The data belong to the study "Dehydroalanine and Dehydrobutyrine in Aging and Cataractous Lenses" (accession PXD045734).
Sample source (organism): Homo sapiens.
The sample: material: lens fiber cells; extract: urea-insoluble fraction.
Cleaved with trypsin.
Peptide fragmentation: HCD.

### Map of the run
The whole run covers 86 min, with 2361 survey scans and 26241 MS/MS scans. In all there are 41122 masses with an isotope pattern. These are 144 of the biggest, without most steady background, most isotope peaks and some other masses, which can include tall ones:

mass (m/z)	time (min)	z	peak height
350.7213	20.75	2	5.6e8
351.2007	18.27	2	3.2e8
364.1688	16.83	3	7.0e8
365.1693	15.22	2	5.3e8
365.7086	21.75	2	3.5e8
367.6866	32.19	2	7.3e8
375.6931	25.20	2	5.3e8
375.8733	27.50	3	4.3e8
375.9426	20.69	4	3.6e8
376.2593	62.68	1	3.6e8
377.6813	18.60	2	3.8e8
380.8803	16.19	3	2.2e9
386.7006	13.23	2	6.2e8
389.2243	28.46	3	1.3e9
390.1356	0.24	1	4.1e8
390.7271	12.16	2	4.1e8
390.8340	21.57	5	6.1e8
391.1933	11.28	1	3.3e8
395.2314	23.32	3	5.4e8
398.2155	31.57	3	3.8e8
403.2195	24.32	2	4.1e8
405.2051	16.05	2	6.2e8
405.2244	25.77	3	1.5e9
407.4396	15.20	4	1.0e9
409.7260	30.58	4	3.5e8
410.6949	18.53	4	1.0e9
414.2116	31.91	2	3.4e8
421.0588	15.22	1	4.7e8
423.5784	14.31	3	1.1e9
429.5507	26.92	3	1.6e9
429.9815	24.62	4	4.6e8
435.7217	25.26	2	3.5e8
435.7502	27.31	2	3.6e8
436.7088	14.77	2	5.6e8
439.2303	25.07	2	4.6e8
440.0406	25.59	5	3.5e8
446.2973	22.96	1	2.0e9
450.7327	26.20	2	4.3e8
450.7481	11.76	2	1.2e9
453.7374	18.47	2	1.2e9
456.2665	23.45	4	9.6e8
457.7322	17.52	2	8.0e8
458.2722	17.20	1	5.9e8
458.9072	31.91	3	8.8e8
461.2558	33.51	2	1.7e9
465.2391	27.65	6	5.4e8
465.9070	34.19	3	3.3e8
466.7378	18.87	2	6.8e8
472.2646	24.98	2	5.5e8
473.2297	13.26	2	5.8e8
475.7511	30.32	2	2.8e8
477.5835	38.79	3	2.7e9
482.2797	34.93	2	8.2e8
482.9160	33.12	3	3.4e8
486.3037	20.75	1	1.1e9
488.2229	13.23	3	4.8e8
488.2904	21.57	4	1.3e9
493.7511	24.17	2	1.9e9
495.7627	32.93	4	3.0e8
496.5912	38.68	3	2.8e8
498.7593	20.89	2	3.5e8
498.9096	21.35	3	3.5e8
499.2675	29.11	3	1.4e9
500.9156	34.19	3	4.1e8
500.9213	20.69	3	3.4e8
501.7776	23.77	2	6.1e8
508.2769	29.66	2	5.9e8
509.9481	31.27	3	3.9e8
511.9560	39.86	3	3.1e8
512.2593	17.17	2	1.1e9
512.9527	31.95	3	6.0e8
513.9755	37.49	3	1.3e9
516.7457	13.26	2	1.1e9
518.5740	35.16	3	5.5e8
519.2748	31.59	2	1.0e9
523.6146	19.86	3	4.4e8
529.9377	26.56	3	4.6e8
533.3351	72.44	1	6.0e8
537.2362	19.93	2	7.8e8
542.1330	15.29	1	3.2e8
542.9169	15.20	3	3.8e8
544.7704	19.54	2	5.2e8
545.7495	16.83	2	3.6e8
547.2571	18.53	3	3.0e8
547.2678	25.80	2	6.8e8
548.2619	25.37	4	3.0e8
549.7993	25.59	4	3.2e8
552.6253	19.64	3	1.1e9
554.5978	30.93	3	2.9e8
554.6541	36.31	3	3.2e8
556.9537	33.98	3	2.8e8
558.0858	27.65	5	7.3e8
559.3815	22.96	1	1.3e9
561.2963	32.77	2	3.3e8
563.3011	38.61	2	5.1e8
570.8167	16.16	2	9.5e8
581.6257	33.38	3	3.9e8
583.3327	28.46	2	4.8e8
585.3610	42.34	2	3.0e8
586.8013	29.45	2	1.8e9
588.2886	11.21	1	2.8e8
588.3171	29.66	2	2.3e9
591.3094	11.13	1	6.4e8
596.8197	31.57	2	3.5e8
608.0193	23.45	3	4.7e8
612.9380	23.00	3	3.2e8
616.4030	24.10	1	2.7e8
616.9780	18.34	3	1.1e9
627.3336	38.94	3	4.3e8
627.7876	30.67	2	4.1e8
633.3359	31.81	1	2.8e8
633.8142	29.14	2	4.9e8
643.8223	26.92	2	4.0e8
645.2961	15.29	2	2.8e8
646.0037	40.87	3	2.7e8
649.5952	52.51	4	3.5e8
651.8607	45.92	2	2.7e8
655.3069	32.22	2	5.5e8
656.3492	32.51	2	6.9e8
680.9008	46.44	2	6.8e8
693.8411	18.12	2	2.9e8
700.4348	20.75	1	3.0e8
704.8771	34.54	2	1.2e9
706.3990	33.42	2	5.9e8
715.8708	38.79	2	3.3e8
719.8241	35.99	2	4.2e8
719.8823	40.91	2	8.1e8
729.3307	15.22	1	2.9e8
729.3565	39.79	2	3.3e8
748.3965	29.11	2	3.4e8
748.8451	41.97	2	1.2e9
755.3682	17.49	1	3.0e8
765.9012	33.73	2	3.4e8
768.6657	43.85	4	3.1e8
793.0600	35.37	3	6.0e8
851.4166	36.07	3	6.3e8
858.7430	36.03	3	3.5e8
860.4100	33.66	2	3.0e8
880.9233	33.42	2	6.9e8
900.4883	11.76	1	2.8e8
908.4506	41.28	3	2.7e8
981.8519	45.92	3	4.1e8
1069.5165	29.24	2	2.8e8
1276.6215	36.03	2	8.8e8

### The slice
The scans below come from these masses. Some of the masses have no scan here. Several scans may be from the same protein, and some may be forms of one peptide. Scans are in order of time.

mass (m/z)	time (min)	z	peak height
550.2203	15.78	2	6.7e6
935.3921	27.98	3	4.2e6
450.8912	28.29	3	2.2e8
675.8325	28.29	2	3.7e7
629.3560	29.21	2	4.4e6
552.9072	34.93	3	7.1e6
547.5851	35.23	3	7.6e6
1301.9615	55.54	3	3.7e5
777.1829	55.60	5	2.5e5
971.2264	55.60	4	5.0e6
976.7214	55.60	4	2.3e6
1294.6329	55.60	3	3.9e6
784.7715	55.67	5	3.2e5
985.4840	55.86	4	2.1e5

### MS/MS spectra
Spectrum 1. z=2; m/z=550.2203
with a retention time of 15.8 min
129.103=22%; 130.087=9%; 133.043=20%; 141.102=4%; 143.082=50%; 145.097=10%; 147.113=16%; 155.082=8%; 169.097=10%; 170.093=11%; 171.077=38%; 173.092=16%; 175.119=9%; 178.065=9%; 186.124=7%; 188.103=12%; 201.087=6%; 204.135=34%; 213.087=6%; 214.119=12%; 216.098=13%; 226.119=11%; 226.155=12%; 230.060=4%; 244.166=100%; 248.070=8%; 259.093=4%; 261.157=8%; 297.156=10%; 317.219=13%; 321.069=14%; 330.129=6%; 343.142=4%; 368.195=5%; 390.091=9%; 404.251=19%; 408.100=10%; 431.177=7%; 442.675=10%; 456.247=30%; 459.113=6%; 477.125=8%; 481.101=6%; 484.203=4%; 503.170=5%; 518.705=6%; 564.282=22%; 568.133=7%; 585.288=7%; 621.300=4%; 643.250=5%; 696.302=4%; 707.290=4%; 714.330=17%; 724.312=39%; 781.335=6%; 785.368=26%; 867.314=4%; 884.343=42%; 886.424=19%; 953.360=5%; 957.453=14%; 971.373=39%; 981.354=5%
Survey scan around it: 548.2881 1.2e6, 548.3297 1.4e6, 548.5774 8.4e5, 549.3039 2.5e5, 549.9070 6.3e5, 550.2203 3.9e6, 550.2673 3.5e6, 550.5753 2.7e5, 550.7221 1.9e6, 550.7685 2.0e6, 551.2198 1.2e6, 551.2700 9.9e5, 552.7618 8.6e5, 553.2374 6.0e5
Putative IDs: {"(cam)-ASC(cam)C(cam)C(cam)SLGK": 0.85}
From: Fibrillin-1 (FBN1, P35555)
Peaks accounted for: 147.113 (y1+); 204.135 (y2+); 317.219 (y3+); 404.251 (y4+); 564.282 (y5+); 724.312 (y6+); 884.343 (y7+); 442.675 (y7++); 971.373 (y8+); 216.098 (b2+); 129.103 (y1-H2O+); 130.087 (y1-NH3+); 186.124 (y2-H2O+); 707.290 (y6-NH3+); 867.314 (y7-NH3+); 953.360 (y8-H2O+); 188.103 (a2+); 390.091 (internal SC(cam)C(cam)-H2O); 408.100 (internal SC(cam)C(cam)); 481.101 (internal C(cam)C(cam)C(cam)); 568.133 (internal SC(cam)C(cam)C(cam)); 133.043 (C(cam) immonium)

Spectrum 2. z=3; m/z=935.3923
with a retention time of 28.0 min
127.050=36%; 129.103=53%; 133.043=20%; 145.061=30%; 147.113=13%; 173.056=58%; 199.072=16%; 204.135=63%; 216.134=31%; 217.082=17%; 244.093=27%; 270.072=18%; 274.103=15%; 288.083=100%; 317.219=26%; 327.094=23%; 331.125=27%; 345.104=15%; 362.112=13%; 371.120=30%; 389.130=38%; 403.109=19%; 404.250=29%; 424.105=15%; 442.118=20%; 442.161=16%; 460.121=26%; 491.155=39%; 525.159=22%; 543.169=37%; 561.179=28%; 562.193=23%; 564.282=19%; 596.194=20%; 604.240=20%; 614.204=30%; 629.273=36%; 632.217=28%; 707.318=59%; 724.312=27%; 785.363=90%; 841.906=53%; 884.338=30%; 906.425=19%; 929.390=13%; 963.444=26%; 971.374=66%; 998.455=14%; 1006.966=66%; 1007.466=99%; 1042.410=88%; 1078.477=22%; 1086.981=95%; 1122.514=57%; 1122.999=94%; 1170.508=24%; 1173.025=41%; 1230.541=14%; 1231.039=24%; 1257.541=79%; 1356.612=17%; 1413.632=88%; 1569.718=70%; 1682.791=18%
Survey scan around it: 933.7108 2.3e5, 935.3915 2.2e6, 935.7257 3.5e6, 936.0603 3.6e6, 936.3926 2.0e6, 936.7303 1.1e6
Against scan 1, the neutral mass is about 1704.73 Da heavier. Recurring here: that scan's y1+, y2+, y3+, y4+, y5+, y6+, y7+ and y8+.
Putative IDs: {"GDN(deam)GDTAC(cam)SNEIGVGVSKASC(cam)C(cam)C(cam)SLGK": 0.98}
From: Fibrillin-1 (FBN1, P35555)
Peaks accounted for: 147.113 (y1+); 204.135 (y2+); 317.219 (y3+); 404.250 (y4+); 564.282 (y5+); 724.312 (y6+); 884.338 (y7+); 971.374 (y8+); 1042.410 (y9+); 1170.508 (y10+); 1257.541 (y11+); 629.273 (y11++); 1356.612 (y12+); 1413.632 (y13+); 707.318 (y13++); 1569.718 (y15+); 785.363 (y15++); 1682.791 (y16+); 841.906 (y16++); 906.425 (y17++); 963.444 (y18++); 1006.966 (y19++); 1086.981 (y20++); 1173.025 (y22++); 1230.541 (y23++); 173.056 (b2+); 288.083 (b3+); 345.104 (b4+); 561.179 (b6+); 632.217 (b7+); 129.103 (y1-H2O+); 998.455 (y19-NH3++); 1078.477 (y20-NH3++); 270.072 (b3-H2O+); 327.094 (b4-H2O+); 442.118 (b5-H2O+); 543.169 (b6-H2O+); 614.204 (b7-H2O+); 145.061 (a2+); 929.390 (precursor-H2O+++); 199.072 (internal DT-H2O); 216.134 (internal SK); 217.082 (internal DT); 244.093 (internal NE); 274.103 (internal GDT); 331.125 (internal SNE); 362.112 (internal C(cam)SN); 389.130 (internal N(deam)GDT); 403.109 (internal DN(deam)GD); 491.155 (internal C(cam)SNE); 133.043 (C(cam) immonium); 1007.466 (y19++ iso1); 1231.039 (y23++ iso1)

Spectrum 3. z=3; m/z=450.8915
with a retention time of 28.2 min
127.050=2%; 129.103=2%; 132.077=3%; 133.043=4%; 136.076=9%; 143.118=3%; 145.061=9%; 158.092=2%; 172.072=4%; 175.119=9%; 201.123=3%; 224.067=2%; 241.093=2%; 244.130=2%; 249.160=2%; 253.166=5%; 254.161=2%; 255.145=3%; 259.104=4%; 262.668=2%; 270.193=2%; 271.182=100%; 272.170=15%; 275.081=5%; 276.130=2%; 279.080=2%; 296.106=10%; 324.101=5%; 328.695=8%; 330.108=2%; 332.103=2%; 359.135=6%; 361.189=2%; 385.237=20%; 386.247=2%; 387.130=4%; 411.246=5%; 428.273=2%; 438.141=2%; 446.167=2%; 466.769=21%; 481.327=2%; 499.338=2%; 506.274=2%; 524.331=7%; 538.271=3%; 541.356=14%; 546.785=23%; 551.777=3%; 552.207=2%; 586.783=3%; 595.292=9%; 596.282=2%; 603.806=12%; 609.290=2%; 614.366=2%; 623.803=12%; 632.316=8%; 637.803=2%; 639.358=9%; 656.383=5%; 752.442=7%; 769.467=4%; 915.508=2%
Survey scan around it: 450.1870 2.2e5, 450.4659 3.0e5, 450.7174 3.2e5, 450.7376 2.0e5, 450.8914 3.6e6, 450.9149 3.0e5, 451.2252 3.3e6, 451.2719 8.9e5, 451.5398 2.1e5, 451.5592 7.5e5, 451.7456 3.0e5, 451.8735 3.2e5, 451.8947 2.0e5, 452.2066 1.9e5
Putative IDs: {"SGNC(cam)YLDIRPR": 0.99}
From: Fibrillin-1 (FBN1, P35555)
Peaks accounted for: 175.119 (y1+); 272.170 (y2+); 428.273 (y3+); 541.356 (y4+); 271.182 (y4++); 656.383 (y5+); 328.695 (y5++); 769.467 (y6+); 385.237 (y6++); 466.769 (y7++); 546.785 (y8++); 603.806 (y9++); 632.316 (y10++); 145.061 (b2+); 259.104 (b3+); 158.092 (y1-NH3+); 254.161 (y2-H2O+); 255.145 (y2-NH3+); 411.246 (y3-NH3+); 524.331 (y4-NH3+); 262.668 (y4-NH3++); 639.358 (y5-NH3+); 752.442 (y6-NH3+); 915.508 (y7-NH3+); 538.271 (y8-NH3++); 595.292 (y9-NH3++); 623.803 (y10-NH3++); 127.050 (b2-H2O+); 241.093 (b3-H2O+); 172.072 (internal GN); 270.193 (internal IR); 275.081 (internal NC(cam)); 296.106 (internal C(cam)Y-CO); 324.101 (internal C(cam)Y); 332.103 (internal GNC(cam)); 438.141 (internal NC(cam)Y); 133.043 (C(cam) immonium); 136.076 (Y immonium)

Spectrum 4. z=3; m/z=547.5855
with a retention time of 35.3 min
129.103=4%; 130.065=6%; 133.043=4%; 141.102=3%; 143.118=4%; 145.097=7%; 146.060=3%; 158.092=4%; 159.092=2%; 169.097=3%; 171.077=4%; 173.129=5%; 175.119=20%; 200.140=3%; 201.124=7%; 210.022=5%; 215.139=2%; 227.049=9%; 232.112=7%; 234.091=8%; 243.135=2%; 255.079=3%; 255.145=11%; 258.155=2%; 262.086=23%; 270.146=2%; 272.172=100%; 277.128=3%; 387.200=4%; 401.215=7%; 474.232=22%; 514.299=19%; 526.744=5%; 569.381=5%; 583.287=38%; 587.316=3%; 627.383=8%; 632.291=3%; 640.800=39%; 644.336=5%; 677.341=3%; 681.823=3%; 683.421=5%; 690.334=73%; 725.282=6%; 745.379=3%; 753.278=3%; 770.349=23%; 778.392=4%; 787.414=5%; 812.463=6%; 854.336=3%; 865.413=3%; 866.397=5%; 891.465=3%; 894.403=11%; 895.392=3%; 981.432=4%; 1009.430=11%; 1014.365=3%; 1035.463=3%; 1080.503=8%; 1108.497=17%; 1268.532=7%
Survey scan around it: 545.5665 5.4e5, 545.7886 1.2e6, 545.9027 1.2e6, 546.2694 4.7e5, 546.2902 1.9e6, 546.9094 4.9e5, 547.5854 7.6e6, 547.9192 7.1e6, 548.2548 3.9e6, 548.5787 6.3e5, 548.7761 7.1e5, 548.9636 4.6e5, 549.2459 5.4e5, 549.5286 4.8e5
Putative IDs: {"TC(cam)VDINEC(cam)LLEPR + a sodium ion in place of a proton (+21.982 Da) (site open)": 0.90}
From: Fibrillin-1 (FBN1, P35555)
Peaks accounted for: 175.119 (y1+); 272.172 (y2+); 401.215 (y3+); 514.299 (y4+); 627.383 (y5+); 787.414 (y6+); 526.744 (y8++); 583.287 (y9++); 640.800 (y10++); 690.334 (y11++); 770.349 (y12++); 262.086 (b2+); 854.336 (b7+); 1014.365 (b8+); 158.092 (y1-NH3+); 255.145 (y2-NH3+); 1035.463 (y8-NH3+); 632.291 (y10-NH3++); 681.823 (y11-NH3++); 234.091 (a2+); 215.139 (internal LE-CO); 243.135 (internal LE); 133.043 (C(cam) immonium)

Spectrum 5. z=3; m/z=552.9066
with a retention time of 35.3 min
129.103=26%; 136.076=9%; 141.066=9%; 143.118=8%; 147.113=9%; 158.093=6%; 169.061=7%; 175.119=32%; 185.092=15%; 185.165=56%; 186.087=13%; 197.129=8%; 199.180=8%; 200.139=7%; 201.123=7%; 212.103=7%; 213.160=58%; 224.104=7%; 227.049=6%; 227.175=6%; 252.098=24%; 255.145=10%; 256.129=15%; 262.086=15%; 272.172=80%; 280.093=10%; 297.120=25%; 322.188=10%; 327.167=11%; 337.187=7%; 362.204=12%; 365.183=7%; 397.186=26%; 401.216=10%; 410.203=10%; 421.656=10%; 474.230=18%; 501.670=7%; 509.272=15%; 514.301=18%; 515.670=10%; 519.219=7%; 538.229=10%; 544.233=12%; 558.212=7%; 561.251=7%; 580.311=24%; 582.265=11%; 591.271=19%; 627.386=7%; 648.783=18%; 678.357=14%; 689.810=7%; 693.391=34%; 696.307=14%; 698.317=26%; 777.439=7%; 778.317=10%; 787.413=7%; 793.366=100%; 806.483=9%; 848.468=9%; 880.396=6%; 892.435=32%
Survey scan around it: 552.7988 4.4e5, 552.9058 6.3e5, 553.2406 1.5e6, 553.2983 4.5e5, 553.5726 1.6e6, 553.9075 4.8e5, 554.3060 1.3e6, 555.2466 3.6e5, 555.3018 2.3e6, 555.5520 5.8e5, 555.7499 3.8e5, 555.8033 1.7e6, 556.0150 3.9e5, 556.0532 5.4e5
Compared with scan 4, the neutral mass is about 15.96 Da heavier. Recurring here: scan 4's b2+, y1+, y2+, y3+, y4+, y5+ and y6+. Moved by the same mass, divided by the ion's charge: scan 4's y9++ to 591.271, y10++ to 648.783, y11++ to 698.317.
Putative IDs: {"TC(cam)VDINEC(cam)LLEPR with a calcium ion in place of two protons (+37.947 Da) (unlocalised)": 0.90}
From: Fibrillin-1 (FBN1, P35555)
Peaks accounted for: 175.119 (y1+); 272.172 (y2+); 401.216 (y3+); 514.301 (y4+); 627.386 (y5+); 787.413 (y6+); 591.271 (y9++); 648.783 (y10++); 698.317 (y11++); 262.086 (b2+); 158.093 (y1-NH3+); 255.145 (y2-NH3+); 582.265 (y9-H2O++); 689.810 (y11-NH3++)

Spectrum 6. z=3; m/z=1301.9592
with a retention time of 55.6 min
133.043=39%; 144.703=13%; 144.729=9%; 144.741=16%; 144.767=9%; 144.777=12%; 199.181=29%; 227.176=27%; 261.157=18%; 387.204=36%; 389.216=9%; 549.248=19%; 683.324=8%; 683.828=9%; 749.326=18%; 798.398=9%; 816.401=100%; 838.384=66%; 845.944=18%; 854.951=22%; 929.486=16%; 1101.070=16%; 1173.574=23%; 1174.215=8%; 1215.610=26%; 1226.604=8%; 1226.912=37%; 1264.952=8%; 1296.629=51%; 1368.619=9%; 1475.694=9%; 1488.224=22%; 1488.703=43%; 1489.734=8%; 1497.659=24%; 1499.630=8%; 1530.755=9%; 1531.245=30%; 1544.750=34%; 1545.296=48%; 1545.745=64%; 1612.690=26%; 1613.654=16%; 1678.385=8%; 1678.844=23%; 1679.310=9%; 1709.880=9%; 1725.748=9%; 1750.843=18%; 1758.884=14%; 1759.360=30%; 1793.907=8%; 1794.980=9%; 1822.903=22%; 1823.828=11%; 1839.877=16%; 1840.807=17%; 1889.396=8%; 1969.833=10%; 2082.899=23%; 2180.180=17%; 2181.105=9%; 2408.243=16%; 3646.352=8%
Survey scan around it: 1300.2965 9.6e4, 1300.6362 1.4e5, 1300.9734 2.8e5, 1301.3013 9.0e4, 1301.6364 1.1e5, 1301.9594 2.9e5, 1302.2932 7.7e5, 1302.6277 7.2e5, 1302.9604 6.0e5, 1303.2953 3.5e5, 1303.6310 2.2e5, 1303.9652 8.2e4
Putative IDs: {"ILC(cam)PGGEGFRPNPITVILEDIDEC(cam)QELPGLC(cam)QGGK plus a sodium ion in place of a proton (+21.982 Da), site not determined": 0.40}
From: Fibrillin-1 (FBN1, P35555), if the peptide is right
Peaks accounted for: 261.157 (y3+); 389.216 (y4+); 549.248 (y5+); 816.401 (y8+); 929.486 (y9+); 1368.619 (y12+); 1497.659 (y13+); 749.326 (y13++); 1612.690 (y14+); 1725.748 (y15+); 1840.807 (y16+); 1969.833 (y17+); 2082.899 (y18+); 1759.360 (y32++); 227.176 (b2+); 387.204 (b3+); 854.951 (b16++); 1488.224 (b26++); 1544.750 (b27++); 1750.843 (y32-NH3++); 845.944 (b16-H2O++); 199.181 (a2+); 133.043 (C(cam) immonium)

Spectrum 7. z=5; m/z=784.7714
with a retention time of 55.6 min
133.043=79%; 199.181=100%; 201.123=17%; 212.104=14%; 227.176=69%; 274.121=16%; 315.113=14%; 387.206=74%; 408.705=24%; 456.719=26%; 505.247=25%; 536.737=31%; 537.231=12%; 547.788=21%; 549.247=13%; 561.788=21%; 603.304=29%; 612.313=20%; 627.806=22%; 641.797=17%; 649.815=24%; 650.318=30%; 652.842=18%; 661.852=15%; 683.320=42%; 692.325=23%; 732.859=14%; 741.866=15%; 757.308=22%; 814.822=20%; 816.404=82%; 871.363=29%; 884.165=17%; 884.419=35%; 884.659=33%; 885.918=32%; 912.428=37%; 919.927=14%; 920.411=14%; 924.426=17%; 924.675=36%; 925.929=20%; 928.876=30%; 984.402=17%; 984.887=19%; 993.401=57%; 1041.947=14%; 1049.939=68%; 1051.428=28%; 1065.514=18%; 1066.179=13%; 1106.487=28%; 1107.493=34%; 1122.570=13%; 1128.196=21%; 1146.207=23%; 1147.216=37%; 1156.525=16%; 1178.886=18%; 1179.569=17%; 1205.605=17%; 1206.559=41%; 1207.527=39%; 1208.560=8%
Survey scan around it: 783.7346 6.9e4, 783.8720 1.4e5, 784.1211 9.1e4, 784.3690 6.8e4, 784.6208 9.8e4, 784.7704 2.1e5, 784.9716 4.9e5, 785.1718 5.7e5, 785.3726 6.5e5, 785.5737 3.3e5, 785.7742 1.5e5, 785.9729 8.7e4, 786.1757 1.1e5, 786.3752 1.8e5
Putative IDs: {"ILC(cam)PGGEGFRPNPITVILEDIDEC(cam)QELPGLC(cam)QGGK with a calcium ion in place of two protons (+37.947 Da) (unlocalised)": 0.40}
From: Fibrillin-1 (FBN1, P35555), if the peptide is right
Peaks accounted for: 549.247 (y5+); 816.404 (y8+); 408.705 (y8++); 757.308 (y13++); 814.822 (y14++); 871.363 (y15++); 928.876 (y16++); 993.401 (y17++); 1049.939 (y18++); 1106.487 (y19++); 1146.207 (y31+++); 227.176 (b2+); 387.206 (b3+); 649.815 (b12++); 984.402 (y17-H2O++); 984.887 (y17-NH3++); 199.181 (a2+); 201.123 (internal TV); 212.104 (internal PN); 274.121 (internal LC(cam)); 315.113 (internal C(cam)PG); 133.043 (C(cam) immonium); 650.318 (b12++ iso1)

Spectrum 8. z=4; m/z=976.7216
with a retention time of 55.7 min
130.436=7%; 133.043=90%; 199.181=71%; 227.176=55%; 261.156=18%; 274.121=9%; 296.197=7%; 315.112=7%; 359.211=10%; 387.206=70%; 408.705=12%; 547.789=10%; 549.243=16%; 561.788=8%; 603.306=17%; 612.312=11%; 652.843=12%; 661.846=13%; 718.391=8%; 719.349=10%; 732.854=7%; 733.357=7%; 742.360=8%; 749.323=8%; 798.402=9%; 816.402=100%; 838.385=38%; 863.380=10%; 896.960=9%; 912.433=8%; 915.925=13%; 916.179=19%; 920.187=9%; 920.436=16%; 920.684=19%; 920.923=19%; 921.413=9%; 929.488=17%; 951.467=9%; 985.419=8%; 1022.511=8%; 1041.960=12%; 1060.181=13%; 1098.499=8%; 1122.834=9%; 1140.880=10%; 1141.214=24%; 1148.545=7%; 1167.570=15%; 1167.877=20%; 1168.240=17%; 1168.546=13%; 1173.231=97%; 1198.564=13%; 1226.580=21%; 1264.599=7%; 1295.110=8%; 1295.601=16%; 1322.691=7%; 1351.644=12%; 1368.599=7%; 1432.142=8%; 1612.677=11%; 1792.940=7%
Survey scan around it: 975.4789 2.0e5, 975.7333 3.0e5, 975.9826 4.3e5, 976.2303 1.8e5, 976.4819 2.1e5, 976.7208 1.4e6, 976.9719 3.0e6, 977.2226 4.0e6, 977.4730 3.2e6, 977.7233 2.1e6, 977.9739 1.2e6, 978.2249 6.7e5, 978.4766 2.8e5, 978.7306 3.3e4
Putative IDs: {"ILC(cam)PGGEGFRPNPITVILEDIDEC(cam)QELPGLC(cam)QGGK with a sodium ion in place of a proton (+21.982 Da) (unlocalised)": 0.40}
From: Fibrillin-1 (FBN1, P35555), if the peptide is right
Peaks accounted for: 261.156 (y3+); 549.243 (y5+); 719.349 (y7+); 816.402 (y8+); 408.705 (y8++); 929.488 (y9+); 1368.599 (y12+); 749.323 (y13++); 1612.677 (y14+); 863.380 (y15++); 985.419 (y17++); 1041.960 (y18++); 1098.499 (y19++); 1198.564 (y21++); 1140.880 (y31+++); 1173.231 (y32+++); 1226.580 (y33+++); 920.187 (y33++++); 227.176 (b2+); 387.206 (b3+); 1295.110 (y23-NH3++); 1351.644 (y24-H2O++); 1167.570 (b11-NH3+); 199.181 (a2+); 359.211 (a3+); 274.121 (internal LC(cam)); 315.112 (internal C(cam)PG); 133.043 (C(cam) immonium); 920.436 (y33++++ iso1); 920.684 (y33++++ iso2); 1141.214 (y31+++ iso1); 1295.601 (y23-NH3++ iso1)

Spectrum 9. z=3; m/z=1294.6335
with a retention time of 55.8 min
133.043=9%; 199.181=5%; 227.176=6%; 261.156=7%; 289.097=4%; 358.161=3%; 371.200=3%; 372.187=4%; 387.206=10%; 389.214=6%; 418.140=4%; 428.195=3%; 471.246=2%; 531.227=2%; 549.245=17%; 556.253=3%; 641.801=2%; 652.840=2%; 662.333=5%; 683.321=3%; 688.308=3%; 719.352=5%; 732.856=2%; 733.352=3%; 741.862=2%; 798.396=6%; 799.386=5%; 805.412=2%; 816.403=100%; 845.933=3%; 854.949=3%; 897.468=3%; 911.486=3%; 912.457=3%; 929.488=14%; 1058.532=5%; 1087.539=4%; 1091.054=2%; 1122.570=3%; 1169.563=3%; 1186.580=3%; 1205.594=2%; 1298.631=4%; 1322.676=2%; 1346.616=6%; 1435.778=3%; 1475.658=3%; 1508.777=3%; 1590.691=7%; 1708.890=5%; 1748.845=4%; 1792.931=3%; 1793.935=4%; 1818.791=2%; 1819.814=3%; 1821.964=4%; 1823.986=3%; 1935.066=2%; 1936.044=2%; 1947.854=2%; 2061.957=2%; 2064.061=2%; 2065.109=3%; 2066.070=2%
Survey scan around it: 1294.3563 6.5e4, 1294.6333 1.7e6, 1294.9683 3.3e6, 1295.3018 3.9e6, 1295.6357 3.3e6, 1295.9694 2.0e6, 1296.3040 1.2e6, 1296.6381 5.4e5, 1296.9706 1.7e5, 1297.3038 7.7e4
Putative IDs: {"ILC(cam)PGGEGFRPNPITVILEDIDEC(cam)QELPGLC(cam)QGGK": 0.99}
From: Fibrillin-1 (FBN1, P35555)
Peaks accounted for: 261.156 (y3+); 389.214 (y4+); 549.245 (y5+); 662.333 (y6+); 719.352 (y7+); 816.403 (y8+); 929.488 (y9+); 1058.532 (y10+); 1186.580 (y11+); 1346.616 (y12+); 1475.658 (y13+); 1590.691 (y14+); 1818.791 (y16+); 1947.854 (y17+); 227.176 (b2+); 387.206 (b3+); 1087.539 (b10+); 1298.631 (b12+); 1508.777 (b14+); 805.412 (b15++); 1708.890 (b16+); 854.949 (b16++); 1821.964 (b17+); 911.486 (b17++); 1935.066 (b18+); 372.187 (y4-NH3+); 799.386 (y8-NH3+); 912.457 (y9-NH3+); 1169.563 (y11-NH3+); 845.933 (b16-H2O++); 199.181 (a2+); 289.097 (internal C(cam)Q); 358.161 (internal LED); 418.140 (internal EC(cam)Q); 428.195 (internal LC(cam)PG); 471.246 (internal ILED); 531.227 (internal C(cam)QEL); 556.253 (internal PGLC(cam)Q); 133.043 (C(cam) immonium)

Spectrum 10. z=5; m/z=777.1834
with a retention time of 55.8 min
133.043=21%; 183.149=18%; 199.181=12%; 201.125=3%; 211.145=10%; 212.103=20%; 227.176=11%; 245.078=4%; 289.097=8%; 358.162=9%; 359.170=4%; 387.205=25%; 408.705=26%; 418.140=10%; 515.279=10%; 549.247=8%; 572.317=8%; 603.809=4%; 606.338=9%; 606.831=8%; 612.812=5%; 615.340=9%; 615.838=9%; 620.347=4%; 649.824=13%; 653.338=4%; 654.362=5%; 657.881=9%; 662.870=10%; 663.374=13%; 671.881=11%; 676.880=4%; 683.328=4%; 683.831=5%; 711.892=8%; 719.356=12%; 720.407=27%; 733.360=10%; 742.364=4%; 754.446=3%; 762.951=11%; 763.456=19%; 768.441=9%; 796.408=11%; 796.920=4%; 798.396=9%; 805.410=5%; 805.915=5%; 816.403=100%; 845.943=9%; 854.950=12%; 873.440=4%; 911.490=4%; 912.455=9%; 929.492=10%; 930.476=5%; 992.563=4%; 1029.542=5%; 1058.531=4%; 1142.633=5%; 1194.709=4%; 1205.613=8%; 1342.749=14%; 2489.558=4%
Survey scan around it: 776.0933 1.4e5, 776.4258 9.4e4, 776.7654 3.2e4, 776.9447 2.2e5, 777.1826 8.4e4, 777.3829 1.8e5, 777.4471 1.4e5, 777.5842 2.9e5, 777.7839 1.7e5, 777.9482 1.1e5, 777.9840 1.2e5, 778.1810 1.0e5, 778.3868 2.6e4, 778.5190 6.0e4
Same neutral mass as scan 9, at another charge and at about the same time. Recurring here: that scan's b15++, b16++, b17++, y5+, y7+, y8+, y9+ and y10+.
Putative IDs: {"ILC(cam)PGGEGFRPNPITVILEDIDEC(cam)QELPGLC(cam)QGGK": 0.90}
From: Fibrillin-1 (FBN1, P35555)
Peaks accounted for: 549.247 (y5+); 719.356 (y7+); 816.403 (y8+); 408.705 (y8++); 929.492 (y9+); 1058.531 (y10+); 227.176 (b2+); 387.205 (b3+); 649.824 (b12++); 805.410 (b15++); 854.950 (b16++); 911.490 (b17++); 912.455 (y9-NH3+); 796.408 (b15-H2O++); 845.943 (b16-H2O++); 199.181 (a2+); 183.149 (internal PI-CO); 201.125 (internal TV); 211.145 (internal PI); 212.103 (internal PN); 245.078 (internal ED); 289.097 (internal C(cam)Q); 358.162 (internal LED); 418.140 (internal EC(cam)Q); 133.043 (C(cam) immonium); 805.915 (b15++ iso1)

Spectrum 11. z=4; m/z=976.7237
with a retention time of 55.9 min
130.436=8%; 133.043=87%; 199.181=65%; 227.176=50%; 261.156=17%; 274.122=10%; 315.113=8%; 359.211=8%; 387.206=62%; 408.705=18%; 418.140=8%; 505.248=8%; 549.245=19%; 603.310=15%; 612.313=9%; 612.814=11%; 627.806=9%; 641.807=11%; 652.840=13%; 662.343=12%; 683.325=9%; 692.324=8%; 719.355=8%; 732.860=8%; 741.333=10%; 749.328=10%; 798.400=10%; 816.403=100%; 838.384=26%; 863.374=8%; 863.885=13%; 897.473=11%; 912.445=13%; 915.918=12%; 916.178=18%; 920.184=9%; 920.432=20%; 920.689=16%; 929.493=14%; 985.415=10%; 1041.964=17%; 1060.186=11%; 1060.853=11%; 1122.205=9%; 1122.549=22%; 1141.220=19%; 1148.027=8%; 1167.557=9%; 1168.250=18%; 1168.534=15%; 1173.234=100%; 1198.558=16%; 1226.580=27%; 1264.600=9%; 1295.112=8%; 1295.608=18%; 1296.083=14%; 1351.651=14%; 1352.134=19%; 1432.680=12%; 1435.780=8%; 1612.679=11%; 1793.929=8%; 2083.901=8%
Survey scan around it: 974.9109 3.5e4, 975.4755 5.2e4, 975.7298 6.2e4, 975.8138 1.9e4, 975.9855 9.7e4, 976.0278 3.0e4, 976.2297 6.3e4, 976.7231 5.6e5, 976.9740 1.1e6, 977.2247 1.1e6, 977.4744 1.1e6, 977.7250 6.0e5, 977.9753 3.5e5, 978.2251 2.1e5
Putative IDs: {"ILC(cam)PGGEGFRPNPITVILEDIDEC(cam)QELPGLC(cam)QGGK and a sodium ion in place of a proton (+21.982 Da), position not fixed by the fragments": 0.40}
From: Fibrillin-1 (FBN1, P35555), if the peptide is right
Peaks accounted for: 261.156 (y3+); 549.245 (y5+); 719.355 (y7+); 816.403 (y8+); 408.705 (y8++); 929.493 (y9+); 749.328 (y13++); 1612.679 (y14+); 863.374 (y15++); 985.415 (y17++); 1041.964 (y18++); 1148.027 (y20++); 1198.558 (y21++); 1173.234 (y32+++); 1226.580 (y33+++); 920.184 (y33++++); 227.176 (b2+); 387.206 (b3+); 1295.112 (y23-NH3++); 1351.651 (y24-H2O++); 1352.134 (y24-NH3++); 1167.557 (b11-NH3+); 199.181 (a2+); 359.211 (a3+); 274.122 (internal LC(cam)); 315.113 (internal C(cam)PG); 418.140 (internal EC(cam)Q); 133.043 (C(cam) immonium); 920.432 (y33++++ iso1); 920.689 (y33++++ iso2); 1295.608 (y23-NH3++ iso1)

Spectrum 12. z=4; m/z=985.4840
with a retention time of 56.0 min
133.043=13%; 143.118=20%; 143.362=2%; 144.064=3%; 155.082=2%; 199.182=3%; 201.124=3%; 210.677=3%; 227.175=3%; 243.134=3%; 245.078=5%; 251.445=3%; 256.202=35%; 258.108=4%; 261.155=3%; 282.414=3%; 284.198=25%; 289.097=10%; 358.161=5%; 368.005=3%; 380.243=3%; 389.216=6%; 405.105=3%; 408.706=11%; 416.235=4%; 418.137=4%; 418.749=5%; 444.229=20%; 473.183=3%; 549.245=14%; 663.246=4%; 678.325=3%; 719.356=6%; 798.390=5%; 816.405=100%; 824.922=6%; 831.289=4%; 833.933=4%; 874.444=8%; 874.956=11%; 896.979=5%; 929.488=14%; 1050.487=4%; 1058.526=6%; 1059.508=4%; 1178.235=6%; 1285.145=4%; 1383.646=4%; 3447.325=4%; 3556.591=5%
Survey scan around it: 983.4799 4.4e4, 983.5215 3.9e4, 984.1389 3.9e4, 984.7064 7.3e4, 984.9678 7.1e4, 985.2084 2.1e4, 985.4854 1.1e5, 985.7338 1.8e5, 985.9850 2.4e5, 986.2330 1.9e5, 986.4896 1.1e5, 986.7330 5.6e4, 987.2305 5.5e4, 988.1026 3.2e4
Putative IDs: {"(cam)-ILC(cam)PGGEGFRPNPITVILEDIDEC(cam)QELPGLC(cam)QGGK": 0.40}
From: Fibrillin-1 (FBN1, P35555), if the peptide is right
Peaks accounted for: 261.155 (y3+); 389.216 (y4+); 549.245 (y5+); 719.356 (y7+); 816.405 (y8+); 408.706 (y8++); 929.488 (y9+); 1058.526 (y10+); 284.198 (b2+); 444.229 (b3+); 678.325 (b12++); 833.933 (b15++); 824.922 (b15-H2O++); 874.444 (b16-H2O++); 874.956 (b16-NH3++); 143.118 (a1+); 256.202 (a2+); 416.235 (a3+); 155.082 (internal PG); 199.182 (internal IL-CO); 201.124 (internal TV); 227.175 (internal IL); 243.134 (internal LE); 245.078 (internal ED); 258.108 (internal QE); 289.097 (internal C(cam)Q); 358.161 (internal LED); 405.105 (internal DEC(cam)); 418.137 (internal EC(cam)Q); 133.043 (C(cam) immonium)

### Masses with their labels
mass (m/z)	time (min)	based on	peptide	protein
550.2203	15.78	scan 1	(cam)-ASC(cam)C(cam)C(cam)SLGK	FBN1
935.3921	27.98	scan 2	GDN(deam)GDTAC(cam)SNEIGVGVSKASC(cam)C(cam)C(cam)SLGK	FBN1
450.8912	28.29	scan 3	SGNC(cam)YLDIRPR	FBN1
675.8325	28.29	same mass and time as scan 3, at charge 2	SGNC(cam)YLDIRPR	FBN1
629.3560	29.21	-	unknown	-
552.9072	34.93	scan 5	TC(cam)VDINEC(cam)LLEPR with a calcium ion in place of two protons (+37.947 Da) (unlocalised)	FBN1
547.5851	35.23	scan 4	TC(cam)VDINEC(cam)LLEPR + a sodium ion in place of a proton (+21.982 Da) (site open)	FBN1
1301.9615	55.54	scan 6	ILC(cam)PGGEGFRPNPITVILEDIDEC(cam)QELPGLC(cam)QGGK with a sodium ion in place of a proton (+21.982 Da); the site is not settled (only a guess)	FBN1, if the peptide is right
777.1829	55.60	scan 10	ILC(cam)PGGEGFRPNPITVILEDIDEC(cam)QELPGLC(cam)QGGK	FBN1
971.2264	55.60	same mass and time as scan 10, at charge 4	ILC(cam)PGGEGFRPNPITVILEDIDEC(cam)QELPGLC(cam)QGGK	FBN1
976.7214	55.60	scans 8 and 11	ILC(cam)PGGEGFRPNPITVILEDIDEC(cam)QELPGLC(cam)QGGK, carrying a sodium ion in place of a proton (+21.982 Da) at an undetermined site (only a guess)	FBN1, if the peptide is right
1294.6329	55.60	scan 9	ILC(cam)PGGEGFRPNPITVILEDIDEC(cam)QELPGLC(cam)QGGK	FBN1
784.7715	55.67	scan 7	ILC(cam)PGGEGFRPNPITVILEDIDEC(cam)QELPGLC(cam)QGGK with a calcium ion in place of two protons (+37.947 Da); the site is not settled (only a guess)	FBN1, if the peptide is right
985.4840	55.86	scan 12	(cam)-ILC(cam)PGGEGFRPNPITVILEDIDEC(cam)QELPGLC(cam)QGGK (only a guess)	FBN1, if the peptide is right

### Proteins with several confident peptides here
- Scans 1, 2, 3, 4, 5, 9 and 10: 5 peptides of Fibrillin-1 (FBN1, P35555). These scans cover residues 1531-1568, 1587-1621 and 1970-1982 of its 2871 residues. Scans 6, 7, 8, 11 and 12 may belong here too.